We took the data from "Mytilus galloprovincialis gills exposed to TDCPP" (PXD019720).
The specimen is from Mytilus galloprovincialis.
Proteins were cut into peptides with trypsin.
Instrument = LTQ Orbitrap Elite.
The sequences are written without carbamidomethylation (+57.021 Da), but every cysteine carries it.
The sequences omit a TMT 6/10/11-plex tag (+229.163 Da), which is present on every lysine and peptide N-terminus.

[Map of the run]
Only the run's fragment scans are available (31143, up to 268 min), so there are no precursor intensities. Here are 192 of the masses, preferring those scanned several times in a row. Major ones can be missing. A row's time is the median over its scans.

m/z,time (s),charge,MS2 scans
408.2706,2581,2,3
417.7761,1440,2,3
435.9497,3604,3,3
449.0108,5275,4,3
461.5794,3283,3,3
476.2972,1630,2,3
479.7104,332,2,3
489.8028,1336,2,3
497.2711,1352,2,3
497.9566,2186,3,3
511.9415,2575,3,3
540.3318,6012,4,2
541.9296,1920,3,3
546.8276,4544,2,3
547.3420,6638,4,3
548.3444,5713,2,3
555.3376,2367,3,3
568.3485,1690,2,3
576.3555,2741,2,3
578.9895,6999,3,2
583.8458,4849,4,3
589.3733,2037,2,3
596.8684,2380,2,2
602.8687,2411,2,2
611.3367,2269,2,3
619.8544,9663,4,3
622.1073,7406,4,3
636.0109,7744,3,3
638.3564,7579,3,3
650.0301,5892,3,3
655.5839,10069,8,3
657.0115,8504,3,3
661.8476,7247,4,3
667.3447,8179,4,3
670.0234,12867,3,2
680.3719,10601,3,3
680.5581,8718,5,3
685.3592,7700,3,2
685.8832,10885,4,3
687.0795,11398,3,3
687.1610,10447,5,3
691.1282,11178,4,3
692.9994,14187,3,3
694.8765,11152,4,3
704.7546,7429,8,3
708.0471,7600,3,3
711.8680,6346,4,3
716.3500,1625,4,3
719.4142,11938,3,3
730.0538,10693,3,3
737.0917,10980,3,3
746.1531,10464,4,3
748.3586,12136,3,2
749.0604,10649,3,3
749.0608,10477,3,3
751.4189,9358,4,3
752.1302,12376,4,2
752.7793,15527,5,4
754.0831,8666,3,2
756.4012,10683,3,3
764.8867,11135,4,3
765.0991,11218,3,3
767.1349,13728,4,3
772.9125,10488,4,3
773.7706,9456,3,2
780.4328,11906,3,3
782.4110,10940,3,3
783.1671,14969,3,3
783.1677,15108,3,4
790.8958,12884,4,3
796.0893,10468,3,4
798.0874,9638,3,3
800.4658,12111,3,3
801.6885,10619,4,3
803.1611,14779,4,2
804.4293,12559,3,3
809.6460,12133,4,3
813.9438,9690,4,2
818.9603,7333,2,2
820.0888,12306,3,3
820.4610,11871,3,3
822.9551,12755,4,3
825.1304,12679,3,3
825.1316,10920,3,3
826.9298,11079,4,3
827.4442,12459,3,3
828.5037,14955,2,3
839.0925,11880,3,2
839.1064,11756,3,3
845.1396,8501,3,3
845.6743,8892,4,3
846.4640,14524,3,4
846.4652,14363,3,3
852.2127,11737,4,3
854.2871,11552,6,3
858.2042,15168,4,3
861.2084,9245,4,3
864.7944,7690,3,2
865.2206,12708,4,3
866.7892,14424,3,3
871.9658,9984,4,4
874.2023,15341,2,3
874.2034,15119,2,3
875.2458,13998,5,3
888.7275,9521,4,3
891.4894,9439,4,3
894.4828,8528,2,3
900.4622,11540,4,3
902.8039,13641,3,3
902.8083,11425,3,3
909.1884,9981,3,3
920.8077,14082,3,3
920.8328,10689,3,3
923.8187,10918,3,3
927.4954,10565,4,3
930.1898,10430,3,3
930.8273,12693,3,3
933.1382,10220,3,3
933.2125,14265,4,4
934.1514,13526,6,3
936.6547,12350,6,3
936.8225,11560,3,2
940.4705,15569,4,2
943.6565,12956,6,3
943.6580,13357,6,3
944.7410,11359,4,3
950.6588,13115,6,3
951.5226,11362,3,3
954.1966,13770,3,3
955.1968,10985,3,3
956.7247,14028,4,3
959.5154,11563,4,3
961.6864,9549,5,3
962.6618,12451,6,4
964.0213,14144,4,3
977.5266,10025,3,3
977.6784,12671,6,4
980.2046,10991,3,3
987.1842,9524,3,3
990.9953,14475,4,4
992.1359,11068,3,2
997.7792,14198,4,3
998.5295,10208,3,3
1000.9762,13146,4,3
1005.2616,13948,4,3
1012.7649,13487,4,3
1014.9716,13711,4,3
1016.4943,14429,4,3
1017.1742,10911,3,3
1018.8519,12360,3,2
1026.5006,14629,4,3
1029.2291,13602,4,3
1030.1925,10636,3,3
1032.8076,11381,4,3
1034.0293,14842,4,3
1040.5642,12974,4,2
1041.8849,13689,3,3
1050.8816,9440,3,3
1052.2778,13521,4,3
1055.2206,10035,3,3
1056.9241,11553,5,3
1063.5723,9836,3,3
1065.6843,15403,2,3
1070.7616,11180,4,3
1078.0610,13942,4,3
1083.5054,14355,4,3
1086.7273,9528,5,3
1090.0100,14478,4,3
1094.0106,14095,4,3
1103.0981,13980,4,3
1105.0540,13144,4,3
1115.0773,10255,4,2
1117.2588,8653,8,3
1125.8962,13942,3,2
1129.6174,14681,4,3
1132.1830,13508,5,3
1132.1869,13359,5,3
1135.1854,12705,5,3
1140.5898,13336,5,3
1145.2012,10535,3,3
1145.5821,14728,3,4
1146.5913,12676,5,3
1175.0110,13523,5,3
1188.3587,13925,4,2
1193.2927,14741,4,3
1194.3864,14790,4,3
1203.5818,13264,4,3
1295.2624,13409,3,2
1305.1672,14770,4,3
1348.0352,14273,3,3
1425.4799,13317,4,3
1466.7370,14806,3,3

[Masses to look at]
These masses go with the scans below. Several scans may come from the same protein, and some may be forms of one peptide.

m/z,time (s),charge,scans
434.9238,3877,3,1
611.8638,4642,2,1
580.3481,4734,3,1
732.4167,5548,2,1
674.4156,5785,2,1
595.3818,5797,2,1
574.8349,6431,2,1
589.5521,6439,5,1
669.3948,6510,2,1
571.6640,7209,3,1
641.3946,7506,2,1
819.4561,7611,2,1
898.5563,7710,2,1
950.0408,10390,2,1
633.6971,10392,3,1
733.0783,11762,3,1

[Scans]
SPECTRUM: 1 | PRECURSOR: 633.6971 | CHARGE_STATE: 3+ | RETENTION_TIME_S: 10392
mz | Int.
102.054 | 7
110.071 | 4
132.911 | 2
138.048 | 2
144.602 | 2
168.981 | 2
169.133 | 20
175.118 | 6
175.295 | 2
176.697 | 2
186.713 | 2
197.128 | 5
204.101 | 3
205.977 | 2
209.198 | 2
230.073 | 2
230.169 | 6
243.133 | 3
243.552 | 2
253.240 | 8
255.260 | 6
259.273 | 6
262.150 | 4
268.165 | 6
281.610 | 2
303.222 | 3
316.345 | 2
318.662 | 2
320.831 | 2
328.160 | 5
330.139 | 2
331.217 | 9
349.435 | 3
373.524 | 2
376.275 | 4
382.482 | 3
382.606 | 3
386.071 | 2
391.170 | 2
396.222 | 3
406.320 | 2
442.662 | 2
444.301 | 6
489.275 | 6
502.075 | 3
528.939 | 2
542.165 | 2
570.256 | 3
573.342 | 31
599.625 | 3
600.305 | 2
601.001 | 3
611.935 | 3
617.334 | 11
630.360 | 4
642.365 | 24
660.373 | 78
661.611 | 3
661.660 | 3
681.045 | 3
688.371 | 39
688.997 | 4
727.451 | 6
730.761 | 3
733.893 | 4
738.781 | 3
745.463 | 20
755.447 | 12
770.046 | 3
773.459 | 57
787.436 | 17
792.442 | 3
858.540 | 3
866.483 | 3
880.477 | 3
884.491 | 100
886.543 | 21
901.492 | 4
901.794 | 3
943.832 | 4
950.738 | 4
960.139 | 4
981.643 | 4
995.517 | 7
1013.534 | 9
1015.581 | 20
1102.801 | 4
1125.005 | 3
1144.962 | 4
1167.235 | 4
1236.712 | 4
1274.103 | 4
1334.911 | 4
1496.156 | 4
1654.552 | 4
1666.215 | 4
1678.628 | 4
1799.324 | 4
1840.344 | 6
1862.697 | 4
Candidate peptides:
* TIESILEPVAQQVSR (99%)
Annotated peaks: E immonium (102.054) | internal PV-CO (169.133) | y1 (175.118) | internal PV (197.128) | intact tag (230.169) | internal IE (243.133) | y2 (262.150) | internal PVA (268.165) | a1 (303.222) | internal AQQ (328.160) | b1 (331.217) | internal PVAQ (396.222) | b2 (444.301) | y4 (489.275) | b3 (573.342) | y5-NH3 (600.305) | y5 (617.334) | b4-H2O (642.365) | b4 (660.373) | y6 (688.371) | a5 (745.463) | b5-H2O (755.447) | b5 (773.459) | y7 (787.436) | y8-H2O (866.483) | y8 (884.491) | b6 (886.543) | y9-H2O (995.517) | y9 (1013.534) | b7 (1015.581)

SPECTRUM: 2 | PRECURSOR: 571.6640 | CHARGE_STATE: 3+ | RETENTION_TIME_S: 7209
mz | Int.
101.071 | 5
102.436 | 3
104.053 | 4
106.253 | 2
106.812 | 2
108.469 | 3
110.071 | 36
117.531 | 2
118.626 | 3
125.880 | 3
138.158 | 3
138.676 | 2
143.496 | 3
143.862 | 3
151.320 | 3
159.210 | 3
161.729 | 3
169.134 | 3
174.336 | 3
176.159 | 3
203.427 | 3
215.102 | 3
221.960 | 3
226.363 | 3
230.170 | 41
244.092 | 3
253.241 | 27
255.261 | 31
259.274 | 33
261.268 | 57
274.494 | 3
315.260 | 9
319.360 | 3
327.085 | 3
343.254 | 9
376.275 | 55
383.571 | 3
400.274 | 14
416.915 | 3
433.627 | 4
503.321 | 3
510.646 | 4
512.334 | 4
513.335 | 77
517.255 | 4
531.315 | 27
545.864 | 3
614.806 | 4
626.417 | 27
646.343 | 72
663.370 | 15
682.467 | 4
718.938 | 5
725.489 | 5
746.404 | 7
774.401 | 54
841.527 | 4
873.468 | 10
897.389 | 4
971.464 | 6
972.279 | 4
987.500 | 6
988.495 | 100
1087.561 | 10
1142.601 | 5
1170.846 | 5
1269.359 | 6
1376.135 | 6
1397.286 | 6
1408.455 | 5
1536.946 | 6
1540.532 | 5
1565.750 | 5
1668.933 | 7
Candidate peptides:
* IGMDQVDVIHK (99%)
Annotated peaks: Q immonium (101.071) | M immonium (104.053) | H immonium (110.071) | internal VD (215.102) | intact tag (230.170) | internal DQ (244.092) | a1 (315.260) | b1 (343.254) | y1 (376.275) | b2 (400.274) | a3 (503.321) | y2 (513.335) | b3 (531.315) | y3 (626.417) | b4 (646.343) | y4 (725.489) | a5 (746.404) | b5 (774.401) | b6 (873.468) | b7-NH3 (971.464) | b7 (988.495) | b8 (1087.561)

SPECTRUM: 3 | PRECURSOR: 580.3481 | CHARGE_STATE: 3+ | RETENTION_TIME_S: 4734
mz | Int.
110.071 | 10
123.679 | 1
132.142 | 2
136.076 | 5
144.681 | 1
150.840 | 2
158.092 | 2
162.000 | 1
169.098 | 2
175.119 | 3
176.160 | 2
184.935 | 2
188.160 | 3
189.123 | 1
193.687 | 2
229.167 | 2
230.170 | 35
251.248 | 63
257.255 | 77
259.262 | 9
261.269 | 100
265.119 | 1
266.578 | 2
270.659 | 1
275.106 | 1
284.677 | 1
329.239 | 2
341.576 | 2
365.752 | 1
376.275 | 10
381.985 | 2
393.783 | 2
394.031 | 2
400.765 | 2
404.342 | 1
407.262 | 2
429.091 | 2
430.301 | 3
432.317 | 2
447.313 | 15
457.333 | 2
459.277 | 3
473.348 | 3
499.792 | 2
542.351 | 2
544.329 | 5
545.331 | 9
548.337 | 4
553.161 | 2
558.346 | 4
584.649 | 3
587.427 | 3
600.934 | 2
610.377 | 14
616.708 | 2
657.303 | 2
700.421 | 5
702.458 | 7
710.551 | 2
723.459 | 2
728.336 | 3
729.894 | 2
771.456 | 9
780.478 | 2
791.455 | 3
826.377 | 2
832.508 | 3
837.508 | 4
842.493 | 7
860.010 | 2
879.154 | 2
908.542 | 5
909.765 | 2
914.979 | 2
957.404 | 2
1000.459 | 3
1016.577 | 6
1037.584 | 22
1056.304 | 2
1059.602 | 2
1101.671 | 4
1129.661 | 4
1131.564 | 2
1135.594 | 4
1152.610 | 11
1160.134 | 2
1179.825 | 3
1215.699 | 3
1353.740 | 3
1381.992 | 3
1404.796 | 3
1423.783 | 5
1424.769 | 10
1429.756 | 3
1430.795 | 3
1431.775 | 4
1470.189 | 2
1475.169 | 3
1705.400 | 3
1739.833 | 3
Candidate peptides:
* KN[Deamidated]EAGGIYAK (99%)
Annotated peaks: Y immonium (136.076) | intact tag (230.170) | y1 (376.275) | y2 (447.313) | b6-H2O^2 (499.792) | b1 (587.427) | y3 (610.377) | b2 (702.458) | y4 (723.459) | y5 (780.478) | y6 (837.508) | y7 (908.542) | b6 (1016.577) | y8 (1037.584) | a7 (1101.671) | b7 (1129.661) | y9-NH3 (1135.594) | y9 (1152.610)

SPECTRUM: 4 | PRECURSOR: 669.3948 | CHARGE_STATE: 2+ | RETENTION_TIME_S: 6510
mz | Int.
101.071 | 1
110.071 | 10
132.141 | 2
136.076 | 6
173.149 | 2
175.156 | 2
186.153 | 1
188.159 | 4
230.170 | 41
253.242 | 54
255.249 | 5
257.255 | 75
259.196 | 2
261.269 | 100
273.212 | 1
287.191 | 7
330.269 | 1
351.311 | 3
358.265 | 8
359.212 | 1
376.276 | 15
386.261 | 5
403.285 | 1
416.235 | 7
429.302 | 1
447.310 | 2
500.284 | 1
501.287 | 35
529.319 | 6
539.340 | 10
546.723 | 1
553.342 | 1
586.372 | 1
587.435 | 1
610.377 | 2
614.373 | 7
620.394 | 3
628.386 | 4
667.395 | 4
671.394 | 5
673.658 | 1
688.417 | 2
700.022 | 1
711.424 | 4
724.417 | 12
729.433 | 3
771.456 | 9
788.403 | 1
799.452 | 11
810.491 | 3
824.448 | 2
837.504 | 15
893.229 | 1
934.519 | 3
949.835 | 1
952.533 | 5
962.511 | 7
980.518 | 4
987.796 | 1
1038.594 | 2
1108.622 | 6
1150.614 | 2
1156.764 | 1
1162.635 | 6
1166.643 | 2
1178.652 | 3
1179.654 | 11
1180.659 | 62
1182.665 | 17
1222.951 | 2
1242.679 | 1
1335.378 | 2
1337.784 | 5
Candidate peptides:
* GVDLGQYK (99%)
Annotated peaks: Q immonium (101.071) | Y immonium (136.076) | intact tag (230.170) | a1 (259.196) | b1 (287.191) | a2 (358.265) | y1 (376.276) | b2 (386.261) | b3 (501.287) | y2 (539.340) | a4 (586.372) | b4 (614.373) | y3 (667.395) | b5 (671.394) | y4 (724.417) | a6 (771.456) | b6 (799.452) | y5 (837.504) | y6-H2O (934.519) | y6 (952.533) | b7 (962.511) | prec (1337.784)

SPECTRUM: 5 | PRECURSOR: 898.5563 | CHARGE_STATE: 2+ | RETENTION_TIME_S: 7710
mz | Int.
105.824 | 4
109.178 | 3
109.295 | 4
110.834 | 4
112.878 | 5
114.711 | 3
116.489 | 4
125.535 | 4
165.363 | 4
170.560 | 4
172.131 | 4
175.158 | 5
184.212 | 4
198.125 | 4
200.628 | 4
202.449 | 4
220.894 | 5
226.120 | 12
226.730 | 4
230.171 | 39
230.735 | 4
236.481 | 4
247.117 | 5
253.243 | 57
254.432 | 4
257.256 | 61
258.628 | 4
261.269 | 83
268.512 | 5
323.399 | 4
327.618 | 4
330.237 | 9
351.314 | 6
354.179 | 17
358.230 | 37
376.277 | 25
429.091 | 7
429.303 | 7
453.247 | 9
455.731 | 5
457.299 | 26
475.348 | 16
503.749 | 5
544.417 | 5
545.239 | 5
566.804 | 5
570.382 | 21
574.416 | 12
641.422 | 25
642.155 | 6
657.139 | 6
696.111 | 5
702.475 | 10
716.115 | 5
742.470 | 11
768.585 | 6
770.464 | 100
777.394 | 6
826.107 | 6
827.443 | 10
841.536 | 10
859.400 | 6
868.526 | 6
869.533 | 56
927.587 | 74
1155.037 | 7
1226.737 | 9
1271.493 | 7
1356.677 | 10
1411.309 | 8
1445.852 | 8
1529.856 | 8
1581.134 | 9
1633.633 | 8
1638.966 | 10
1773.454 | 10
Candidate peptides:
* QVLAEVPQQVVK (99%)
Annotated peaks: internal PQ-CO (198.125) | internal PQ (226.120) | intact tag (230.171) | a1 (330.237) | internal PQQ (354.179) | b1 (358.230) | y1 (376.277) | a2 (429.303) | internal VPQQ (453.247) | b2 (457.299) | y2 (475.348) | b3 (570.382) | y3 (574.416) | b4 (641.422) | y4 (702.475) | a5 (742.470) | b5 (770.464) | a6 (841.536) | b6 (869.533) | y6 (927.587) | y9 (1226.737)

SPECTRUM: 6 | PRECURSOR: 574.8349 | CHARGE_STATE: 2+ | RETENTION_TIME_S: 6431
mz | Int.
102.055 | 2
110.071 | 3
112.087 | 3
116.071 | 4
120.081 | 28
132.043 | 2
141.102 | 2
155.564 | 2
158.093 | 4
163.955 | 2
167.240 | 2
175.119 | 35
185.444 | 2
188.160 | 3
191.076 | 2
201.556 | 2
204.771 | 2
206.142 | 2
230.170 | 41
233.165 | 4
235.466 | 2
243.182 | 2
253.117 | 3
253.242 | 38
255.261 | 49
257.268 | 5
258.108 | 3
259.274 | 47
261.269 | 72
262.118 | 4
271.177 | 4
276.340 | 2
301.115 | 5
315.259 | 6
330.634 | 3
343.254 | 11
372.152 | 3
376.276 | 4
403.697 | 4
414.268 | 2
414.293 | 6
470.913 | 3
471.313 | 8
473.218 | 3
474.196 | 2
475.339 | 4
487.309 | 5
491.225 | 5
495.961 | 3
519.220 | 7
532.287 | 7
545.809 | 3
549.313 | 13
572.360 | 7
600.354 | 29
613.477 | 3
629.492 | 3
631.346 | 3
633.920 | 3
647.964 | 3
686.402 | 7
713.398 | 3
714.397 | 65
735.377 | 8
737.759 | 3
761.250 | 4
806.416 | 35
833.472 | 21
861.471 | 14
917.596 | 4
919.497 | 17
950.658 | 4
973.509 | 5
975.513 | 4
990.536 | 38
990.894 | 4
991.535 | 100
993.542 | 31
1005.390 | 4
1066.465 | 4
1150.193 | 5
Candidate peptides:
* LAGENFIR (99%)
Annotated peaks: E immonium (102.055) | R-NH3 immonium (112.087) | F immonium (120.081) | y1-NH3 (158.093) | y1 (175.119) | intact tag (230.170) | internal AGE (258.108) | y2-NH3 (271.177) | internal GEN (301.115) | a1 (315.259) | b1 (343.254) | internal AGEN (372.152) | b2 (414.293) | b3 (471.313) | y4-NH3 (532.287) | y4 (549.313) | a4 (572.360) | b4 (600.354) | a5 (686.402) | b5 (714.397) | y6 (735.377) | y7 (806.416) | a6 (833.472) | b6 (861.471)

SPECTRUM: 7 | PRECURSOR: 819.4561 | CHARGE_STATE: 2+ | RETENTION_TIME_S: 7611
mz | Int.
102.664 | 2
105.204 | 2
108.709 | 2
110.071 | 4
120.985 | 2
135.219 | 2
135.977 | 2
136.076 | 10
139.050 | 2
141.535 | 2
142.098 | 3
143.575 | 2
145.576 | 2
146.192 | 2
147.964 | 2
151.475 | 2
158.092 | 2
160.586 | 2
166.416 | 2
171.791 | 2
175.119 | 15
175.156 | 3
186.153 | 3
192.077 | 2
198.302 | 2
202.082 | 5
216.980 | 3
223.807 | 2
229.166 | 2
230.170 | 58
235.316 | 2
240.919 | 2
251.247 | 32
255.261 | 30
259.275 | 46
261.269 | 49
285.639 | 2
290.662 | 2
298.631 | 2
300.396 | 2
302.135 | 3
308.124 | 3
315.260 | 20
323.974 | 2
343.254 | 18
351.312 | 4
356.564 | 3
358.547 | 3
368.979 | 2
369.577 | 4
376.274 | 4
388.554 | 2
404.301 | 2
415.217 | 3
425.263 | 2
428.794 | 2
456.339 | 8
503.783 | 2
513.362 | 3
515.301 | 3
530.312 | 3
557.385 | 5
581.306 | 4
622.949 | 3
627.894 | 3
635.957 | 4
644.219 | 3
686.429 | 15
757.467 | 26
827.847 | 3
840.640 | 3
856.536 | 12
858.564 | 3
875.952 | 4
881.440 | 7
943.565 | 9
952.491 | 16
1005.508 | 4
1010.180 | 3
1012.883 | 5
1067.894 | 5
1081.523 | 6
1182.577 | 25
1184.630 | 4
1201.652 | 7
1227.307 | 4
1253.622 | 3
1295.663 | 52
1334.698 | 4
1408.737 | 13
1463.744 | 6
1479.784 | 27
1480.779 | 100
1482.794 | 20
Candidate peptides:
* ILTEAVSNSGYVR (99%)
Annotated peaks: Y immonium (136.076) | y1-NH3 (158.092) | y1 (175.119) | intact tag (230.170) | internal TEA (302.135) | internal SGY (308.124) | a1 (315.260) | b1 (343.254) | internal LTEA (415.217) | b2 (456.339) | b3 (557.385) | y5 (581.306) | b4 (686.429) | b5 (757.467) | b6 (856.536) | y8 (881.440) | b7 (943.565) | y9 (952.491) | y10 (1081.523) | y11 (1182.577) | b10-NH3 (1184.630) | b10 (1201.652) | y12 (1295.663)

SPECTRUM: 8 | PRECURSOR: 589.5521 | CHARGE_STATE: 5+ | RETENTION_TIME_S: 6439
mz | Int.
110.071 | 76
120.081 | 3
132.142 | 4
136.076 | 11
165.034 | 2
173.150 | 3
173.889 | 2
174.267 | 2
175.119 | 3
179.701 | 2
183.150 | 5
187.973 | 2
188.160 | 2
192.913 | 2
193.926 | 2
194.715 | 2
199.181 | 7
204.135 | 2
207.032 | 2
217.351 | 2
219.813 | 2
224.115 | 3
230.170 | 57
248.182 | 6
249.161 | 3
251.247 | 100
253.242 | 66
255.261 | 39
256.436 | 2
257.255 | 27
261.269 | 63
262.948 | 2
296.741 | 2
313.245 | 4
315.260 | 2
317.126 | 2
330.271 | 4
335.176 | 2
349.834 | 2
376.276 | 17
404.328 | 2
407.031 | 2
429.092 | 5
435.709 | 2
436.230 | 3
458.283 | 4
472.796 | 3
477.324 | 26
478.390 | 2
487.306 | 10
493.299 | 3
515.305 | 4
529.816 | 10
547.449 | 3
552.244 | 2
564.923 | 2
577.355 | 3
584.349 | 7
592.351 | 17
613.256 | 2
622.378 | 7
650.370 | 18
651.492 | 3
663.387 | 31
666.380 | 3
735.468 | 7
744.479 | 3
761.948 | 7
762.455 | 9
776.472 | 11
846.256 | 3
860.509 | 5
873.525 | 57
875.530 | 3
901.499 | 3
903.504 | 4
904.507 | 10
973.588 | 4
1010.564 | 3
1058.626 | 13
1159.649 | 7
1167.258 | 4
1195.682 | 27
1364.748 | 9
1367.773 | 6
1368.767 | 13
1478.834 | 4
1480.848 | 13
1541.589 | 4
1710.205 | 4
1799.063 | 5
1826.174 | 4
Candidate peptides:
* IDKENHLIYEKPIADTK (99%)
Annotated peaks: H immonium (110.071) | Y immonium (136.076) | intact tag (230.170) | a1 (315.260) | y1 (376.276) | b2 (458.283) | b4^2 (472.796) | y2 (477.324) | b5^2 (529.816) | y3 (592.351) | internal YEK (650.370) | y4 (663.387) | y9^2 (761.948) | y9^2 iso1 (762.455) | y5 (776.472) | y6 (873.525) | b5 (1058.626) | b6 (1195.682)

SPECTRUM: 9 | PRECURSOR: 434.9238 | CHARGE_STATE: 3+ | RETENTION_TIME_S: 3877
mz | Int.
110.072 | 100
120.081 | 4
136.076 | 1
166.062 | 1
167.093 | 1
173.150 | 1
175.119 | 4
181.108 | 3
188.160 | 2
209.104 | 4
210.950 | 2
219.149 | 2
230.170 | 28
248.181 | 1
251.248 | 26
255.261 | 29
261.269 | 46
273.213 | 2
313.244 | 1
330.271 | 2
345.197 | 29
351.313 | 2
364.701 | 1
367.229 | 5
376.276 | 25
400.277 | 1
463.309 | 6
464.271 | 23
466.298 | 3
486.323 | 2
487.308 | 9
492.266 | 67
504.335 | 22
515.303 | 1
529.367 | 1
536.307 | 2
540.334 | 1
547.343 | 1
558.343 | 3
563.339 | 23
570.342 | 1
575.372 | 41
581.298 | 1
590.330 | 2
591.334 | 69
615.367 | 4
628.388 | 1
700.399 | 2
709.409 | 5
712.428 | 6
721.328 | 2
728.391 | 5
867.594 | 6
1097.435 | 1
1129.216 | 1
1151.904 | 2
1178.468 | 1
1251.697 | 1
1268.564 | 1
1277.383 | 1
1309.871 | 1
Candidate peptides:
* DFVHAQK (99%)
Annotated peaks: H immonium (110.072) | F immonium (120.081) | internal HA-CO (181.108) | internal HA (209.104) | intact tag (230.170) | b1 (345.197) | b4^2 (364.701) | y1 (376.276) | a2 (464.271) | y2-H2O (486.323) | y2-NH3 (487.308) | b2 (492.266) | y2 (504.335) | y3-NH3 (558.343) | a3 (563.339) | y3 (575.372) | b3 (591.334) | a4 (700.399) | y4 (712.428) | b4 (728.391)

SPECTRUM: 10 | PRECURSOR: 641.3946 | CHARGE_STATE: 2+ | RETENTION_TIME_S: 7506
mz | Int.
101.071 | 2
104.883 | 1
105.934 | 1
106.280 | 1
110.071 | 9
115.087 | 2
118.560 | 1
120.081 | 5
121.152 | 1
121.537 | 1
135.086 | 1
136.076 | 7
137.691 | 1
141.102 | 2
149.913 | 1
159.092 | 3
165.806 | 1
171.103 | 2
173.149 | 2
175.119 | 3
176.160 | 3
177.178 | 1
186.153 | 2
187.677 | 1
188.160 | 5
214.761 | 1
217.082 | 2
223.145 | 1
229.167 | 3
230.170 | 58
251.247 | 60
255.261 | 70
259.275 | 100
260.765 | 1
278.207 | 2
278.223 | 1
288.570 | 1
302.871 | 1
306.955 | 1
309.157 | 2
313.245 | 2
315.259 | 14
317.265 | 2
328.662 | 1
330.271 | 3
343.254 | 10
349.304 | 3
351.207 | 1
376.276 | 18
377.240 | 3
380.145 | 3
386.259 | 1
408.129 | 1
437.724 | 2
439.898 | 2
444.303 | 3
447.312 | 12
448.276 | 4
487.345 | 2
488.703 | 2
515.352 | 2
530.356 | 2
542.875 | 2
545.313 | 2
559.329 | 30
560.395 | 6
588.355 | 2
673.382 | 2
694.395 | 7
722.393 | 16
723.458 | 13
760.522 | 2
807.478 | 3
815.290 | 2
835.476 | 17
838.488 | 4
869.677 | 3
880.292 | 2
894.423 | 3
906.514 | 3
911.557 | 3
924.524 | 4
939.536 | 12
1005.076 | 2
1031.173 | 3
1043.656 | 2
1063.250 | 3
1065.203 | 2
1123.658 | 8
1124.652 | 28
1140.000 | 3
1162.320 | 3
Candidate peptides:
* LTDYIAK (90%)
Annotated peaks: Y immonium (136.076) | intact tag (230.170) | a1 (315.259) | b1 (343.254) | y1 (376.276) | internal TDY (380.145) | b2 (444.303) | y2 (447.312) | b3 (559.329) | y3 (560.395) | a4 (694.395) | b4 (722.393) | y4 (723.458) | a5 (807.478) | b5 (835.476) | y5 (838.488) | b6 (906.514) | y6 (939.536)

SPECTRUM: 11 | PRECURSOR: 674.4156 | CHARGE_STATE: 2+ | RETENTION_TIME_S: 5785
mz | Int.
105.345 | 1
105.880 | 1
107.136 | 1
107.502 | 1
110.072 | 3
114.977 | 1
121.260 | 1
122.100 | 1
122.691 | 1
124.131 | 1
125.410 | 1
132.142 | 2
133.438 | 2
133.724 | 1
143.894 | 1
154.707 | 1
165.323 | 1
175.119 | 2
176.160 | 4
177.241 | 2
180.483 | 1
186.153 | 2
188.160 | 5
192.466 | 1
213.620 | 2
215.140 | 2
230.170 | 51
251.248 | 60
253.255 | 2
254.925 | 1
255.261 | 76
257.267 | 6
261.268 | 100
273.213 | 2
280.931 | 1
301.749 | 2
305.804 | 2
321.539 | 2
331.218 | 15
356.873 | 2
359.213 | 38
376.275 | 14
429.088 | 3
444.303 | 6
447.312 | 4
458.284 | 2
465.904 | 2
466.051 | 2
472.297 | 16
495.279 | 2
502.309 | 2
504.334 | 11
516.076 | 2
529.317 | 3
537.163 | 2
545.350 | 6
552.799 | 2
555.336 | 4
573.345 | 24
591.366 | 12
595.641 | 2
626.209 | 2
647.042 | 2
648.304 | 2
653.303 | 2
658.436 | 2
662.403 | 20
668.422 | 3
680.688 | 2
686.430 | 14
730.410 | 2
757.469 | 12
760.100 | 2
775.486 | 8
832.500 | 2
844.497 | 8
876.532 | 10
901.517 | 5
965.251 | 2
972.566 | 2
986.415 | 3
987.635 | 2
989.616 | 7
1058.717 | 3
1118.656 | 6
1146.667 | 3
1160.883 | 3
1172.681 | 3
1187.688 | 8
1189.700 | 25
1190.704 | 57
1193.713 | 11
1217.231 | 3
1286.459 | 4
Candidate peptides:
* ELTIASGAK (99%)
Annotated peaks: intact tag (230.170) | a1 (331.218) | b1 (359.213) | y1 (376.275) | a2 (444.303) | y2 (447.312) | b2 (472.297) | y3 (504.334) | a3 (545.350) | b3-H2O (555.336) | b3 (573.345) | y4 (591.366) | a4 (658.436) | y5 (662.403) | b4-H2O (668.422) | b4 (686.430) | b5 (757.469) | y6 (775.486) | b6 (844.497) | y7 (876.532) | b7 (901.517) | y8 (989.616)

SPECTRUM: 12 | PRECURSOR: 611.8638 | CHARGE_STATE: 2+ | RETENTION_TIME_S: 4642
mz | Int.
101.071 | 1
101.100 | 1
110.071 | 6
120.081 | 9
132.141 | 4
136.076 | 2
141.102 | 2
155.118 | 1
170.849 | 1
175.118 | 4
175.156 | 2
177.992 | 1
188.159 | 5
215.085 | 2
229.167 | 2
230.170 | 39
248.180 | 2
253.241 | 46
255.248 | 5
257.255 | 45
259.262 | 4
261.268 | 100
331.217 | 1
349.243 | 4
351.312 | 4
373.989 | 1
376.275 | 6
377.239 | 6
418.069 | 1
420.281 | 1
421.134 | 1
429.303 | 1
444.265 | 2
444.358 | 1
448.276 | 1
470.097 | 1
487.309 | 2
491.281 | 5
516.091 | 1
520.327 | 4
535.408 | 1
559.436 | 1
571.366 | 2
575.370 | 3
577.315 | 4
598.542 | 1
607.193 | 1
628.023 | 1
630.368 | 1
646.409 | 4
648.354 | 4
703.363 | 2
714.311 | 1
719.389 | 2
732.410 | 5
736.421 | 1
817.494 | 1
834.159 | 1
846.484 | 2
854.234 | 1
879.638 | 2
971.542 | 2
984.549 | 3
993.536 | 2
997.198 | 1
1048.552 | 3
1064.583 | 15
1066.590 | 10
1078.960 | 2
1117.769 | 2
Candidate peptides:
* FAEAAQK (90%)
Annotated peaks: Q immonium (101.071) | F immonium (120.081) | intact tag (230.170) | a1 (349.243) | y1 (376.275) | b1 (377.239) | a2 (420.281) | b2 (448.276) | y2-NH3 (487.309) | y3 (575.370) | b3 (577.315) | y4 (646.409) | b4 (648.354) | b5 (719.389) | y6 (846.484)

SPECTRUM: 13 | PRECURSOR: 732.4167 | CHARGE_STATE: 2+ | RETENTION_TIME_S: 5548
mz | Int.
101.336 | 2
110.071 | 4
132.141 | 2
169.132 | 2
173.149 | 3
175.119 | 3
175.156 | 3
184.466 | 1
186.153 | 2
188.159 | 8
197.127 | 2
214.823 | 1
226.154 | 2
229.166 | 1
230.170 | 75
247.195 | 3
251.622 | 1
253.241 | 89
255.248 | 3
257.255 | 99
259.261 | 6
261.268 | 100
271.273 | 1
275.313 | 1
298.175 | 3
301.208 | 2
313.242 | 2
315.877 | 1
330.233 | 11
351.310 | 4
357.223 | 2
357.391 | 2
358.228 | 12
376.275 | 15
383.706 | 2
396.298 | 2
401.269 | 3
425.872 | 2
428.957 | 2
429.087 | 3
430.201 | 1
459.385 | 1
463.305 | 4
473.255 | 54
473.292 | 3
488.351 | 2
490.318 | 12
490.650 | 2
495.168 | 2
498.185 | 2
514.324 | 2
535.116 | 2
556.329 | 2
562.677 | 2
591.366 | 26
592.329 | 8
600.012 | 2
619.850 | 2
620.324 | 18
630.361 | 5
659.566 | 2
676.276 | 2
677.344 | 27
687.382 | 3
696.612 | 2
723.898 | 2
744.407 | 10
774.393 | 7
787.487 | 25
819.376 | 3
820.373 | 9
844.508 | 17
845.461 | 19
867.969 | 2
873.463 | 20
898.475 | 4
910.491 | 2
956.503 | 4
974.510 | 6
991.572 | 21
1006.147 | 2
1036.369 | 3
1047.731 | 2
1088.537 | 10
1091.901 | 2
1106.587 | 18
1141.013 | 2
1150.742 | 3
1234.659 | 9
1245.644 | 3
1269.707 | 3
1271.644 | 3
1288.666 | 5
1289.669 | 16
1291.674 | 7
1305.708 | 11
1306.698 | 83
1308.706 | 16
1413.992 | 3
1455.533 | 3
Candidate peptides:
* QDFGPVTNK (99%)
Annotated peaks: intact tag (230.170) | internal PVT (298.175) | a1 (330.233) | b1 (358.228) | y1 (376.275) | b2 (473.255) | y2-NH3 (473.292) | y2 (490.318) | y3 (591.366) | a3 (592.329) | b3 (620.324) | b4 (677.344) | prec-NH3^2 (723.898) | b5 (774.393) | y5 (787.487) | y6 (844.508) | b6 (873.463) | b7-H2O (956.503) | b7 (974.510) | y7 (991.572)

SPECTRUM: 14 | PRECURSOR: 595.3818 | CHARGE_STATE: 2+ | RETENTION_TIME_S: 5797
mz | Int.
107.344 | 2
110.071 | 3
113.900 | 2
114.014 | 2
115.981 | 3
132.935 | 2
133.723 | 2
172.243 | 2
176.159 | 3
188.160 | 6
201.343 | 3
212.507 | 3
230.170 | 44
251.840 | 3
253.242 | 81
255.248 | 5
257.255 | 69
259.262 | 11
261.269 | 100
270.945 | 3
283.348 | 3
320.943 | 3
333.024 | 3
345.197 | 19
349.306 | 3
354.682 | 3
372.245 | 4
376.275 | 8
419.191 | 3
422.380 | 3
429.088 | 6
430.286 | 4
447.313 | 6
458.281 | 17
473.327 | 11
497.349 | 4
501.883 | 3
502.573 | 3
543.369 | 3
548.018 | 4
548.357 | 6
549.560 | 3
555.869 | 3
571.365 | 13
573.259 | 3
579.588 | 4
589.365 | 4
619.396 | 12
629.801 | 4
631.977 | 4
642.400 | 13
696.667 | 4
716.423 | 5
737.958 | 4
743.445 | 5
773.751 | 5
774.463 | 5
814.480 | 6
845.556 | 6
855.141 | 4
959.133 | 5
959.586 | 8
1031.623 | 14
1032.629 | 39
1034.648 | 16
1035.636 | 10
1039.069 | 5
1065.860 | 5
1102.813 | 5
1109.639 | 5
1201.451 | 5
Candidate peptides:
* DLIATAK (80%)
Annotated peaks: intact tag (230.170) | b1 (345.197) | y1 (376.275) | a2 (430.286) | y2 (447.313) | b2 (458.281) | a3 (543.369) | y3 (548.357) | b3 (571.365) | y4 (619.396) | b4 (642.400) | b5 (743.445) | b6 (814.480) | y6 (845.556)

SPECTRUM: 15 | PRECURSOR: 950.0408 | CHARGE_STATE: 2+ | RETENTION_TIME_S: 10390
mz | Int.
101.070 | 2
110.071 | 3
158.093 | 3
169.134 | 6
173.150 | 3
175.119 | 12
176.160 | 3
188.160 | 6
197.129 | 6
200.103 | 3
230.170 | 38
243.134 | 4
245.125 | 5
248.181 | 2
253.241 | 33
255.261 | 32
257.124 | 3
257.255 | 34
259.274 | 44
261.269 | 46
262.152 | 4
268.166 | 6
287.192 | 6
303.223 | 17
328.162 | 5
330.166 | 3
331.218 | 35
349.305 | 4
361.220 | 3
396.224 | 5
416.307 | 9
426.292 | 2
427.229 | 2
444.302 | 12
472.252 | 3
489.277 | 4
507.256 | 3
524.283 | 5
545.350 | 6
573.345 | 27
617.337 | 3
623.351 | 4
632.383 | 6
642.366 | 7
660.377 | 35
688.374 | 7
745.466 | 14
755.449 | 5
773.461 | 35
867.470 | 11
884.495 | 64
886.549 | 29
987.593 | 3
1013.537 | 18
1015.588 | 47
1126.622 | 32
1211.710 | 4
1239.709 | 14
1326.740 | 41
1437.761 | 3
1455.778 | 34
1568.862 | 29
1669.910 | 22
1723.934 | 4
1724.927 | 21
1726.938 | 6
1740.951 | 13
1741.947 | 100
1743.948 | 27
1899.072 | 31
Same neutral mass as scan 1, at another charge and at about the same time. Recurring here: scan 1's b7, y1, y2, y4, y5, y6, y8 and y9.
Candidate peptides:
* TIESILEPVAQQVSR (99%)
Annotated peaks: Q immonium (101.070) | y1-NH3 (158.093) | internal PV-CO (169.134) | y1 (175.119) | internal PV (197.129) | internal AQ (200.103) | intact tag (230.170) | internal IE (243.134) | y2-NH3 (245.125) | internal QQ (257.124) | y2 (262.152) | internal PVA (268.166) | a1 (303.223) | internal AQQ (328.162) | internal IES (330.166) | b1 (331.218) | y3 (361.220) | internal PVAQ (396.224) | a2 (416.307) | b2-H2O (426.292) | internal VAQQ (427.229) | b2 (444.302) | y4-NH3 (472.252) | y4 (489.277) | internal PVAQQ (524.283) | a3 (545.350) | b3 (573.345) | y5 (617.337) | internal PVAQQV (623.351) | a4 (632.383) | b4-H2O (642.366) | b4 (660.377) | y6 (688.374) | a5 (745.466) | b5-H2O (755.449) | b5 (773.461) | y8-NH3 (867.470) | y8 (884.495) | b6 (886.549) | a7 (987.593) | y9 (1013.537) | b7 (1015.588) | y10 (1126.622) | b9 (1211.710) | y11 (1239.709) | y12 (1326.740) | y13-H2O (1437.761) | y13 (1455.778) | y14 (1568.862) | prec (1899.072)

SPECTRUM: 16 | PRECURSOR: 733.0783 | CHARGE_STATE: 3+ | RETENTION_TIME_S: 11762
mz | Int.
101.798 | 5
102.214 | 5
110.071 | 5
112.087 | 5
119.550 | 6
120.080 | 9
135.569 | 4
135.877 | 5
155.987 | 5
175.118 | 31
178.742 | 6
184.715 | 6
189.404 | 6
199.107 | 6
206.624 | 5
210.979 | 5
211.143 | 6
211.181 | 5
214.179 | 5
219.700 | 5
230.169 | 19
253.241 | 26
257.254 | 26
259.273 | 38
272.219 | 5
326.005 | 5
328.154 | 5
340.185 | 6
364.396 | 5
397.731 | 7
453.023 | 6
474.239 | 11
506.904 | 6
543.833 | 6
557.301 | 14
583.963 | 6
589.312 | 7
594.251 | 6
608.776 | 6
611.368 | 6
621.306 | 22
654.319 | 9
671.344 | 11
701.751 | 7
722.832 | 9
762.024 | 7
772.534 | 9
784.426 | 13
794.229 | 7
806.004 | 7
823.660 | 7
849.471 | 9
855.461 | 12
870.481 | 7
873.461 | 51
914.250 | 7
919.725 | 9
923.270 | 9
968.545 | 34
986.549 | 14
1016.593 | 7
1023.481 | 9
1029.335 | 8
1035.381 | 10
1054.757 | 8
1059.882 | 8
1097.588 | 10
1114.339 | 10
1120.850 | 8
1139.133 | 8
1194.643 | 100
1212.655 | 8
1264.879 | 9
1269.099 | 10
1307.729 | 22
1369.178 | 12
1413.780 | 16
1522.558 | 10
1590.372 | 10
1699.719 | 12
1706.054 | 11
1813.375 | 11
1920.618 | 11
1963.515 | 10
Candidate peptides:
* EDFLRIPELAINPLGDR (99%)
Annotated peaks: R-NH3 immonium (112.087) | F immonium (120.080) | y1 (175.118) | internal IP (211.143) | intact tag (230.169) | internal IPE (340.185) | b2 (474.239) | y5 (557.301) | y11-NH3^2 (589.312) | b3 (621.306) | y6-NH3 (654.319) | y6 (671.344) | y7 (784.426) | y8 (855.461) | b5-NH3 (873.461) | y9 (968.545) | b6-NH3 (986.549) | y10 (1097.588) | y11 (1194.643) | y12 (1307.729) | b10 (1413.780)

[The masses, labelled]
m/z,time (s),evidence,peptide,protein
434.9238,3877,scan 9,DFVHAQK,ATP synthase subunit b (A0A8B6GFA2)
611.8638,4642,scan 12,FAEAAQK,Copine-3 (A0A8B6HA48)
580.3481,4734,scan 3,KN[Deamidated]EAGGIYAK,Chitin-binding type-4 domain-containing protein (A0A3R5SNF3)
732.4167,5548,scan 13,QDFGPVTNK,Fibrillin 1 (A0A8B6FAX5)
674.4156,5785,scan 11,ELTIASGAK,G8 domain-containing protein (A0A8B6BGH7)
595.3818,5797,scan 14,DLIATAK (uncertain),"Vinculin (A0A8B6BJ49), if the peptide is right"
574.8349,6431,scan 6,LAGENFIR,Dipeptidase (A0A8B6DQE9)
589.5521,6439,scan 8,IDKENHLIYEKPIADTK,ATP synthase subunit b (A0A8B6GFA2)
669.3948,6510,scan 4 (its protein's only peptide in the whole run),GVDLGQYK,Glutathione peroxidase (A0A8B6CXK4) (rests on one peptide)
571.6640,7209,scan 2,IGMDQVDVIHK,Dipeptidase (A0A8B6DQE9)
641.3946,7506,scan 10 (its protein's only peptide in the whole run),LTDYIAK,B box-type domain-containing protein (A0A8B6E723) (rests on one peptide)
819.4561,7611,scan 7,ILTEAVSNSGYVR,G8 domain-containing protein (A0A8B6BGH7)
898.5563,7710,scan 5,QVLAEVPQQVVK,Copine-3 (A0A8B6HA48)
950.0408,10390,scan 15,TIESILEPVAQQVSR,Vinculin (A0A8B6BJ49)
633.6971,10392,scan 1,TIESILEPVAQQVSR,Vinculin (A0A8B6BJ49)
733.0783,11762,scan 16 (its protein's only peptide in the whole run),EDFLRIPELAINPLGDR,Sulfhydryl light chain (A0A8B6CVZ3) (rests on one peptide)

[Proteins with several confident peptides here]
- Scans 2 and 6: 2 peptides of Dipeptidase (MGAL_10B022806, A0A8B6DQE9). These scans cover residues 158-168 and 408-415 of its 452 residues.
- Scans 5 and 12: 2 peptides of Copine-3 (MGAL_10B054994, A0A8B6HA48). These scans cover residues 411-417 and 520-531 of its 545 residues.
- Scans 7 and 11: 2 peptides of G8 domain-containing protein (MGAL_10B015038, A0A8B6BGH7). These scans cover residues 62-70 and 931-943 of its 1107 residues.
- Scans 8 and 9: 2 peptides of ATP synthase subunit b (MGAL_10B016461, A0A8B6GFA2). These scans cover residues 161-177 and 199-205 of its 288 residues.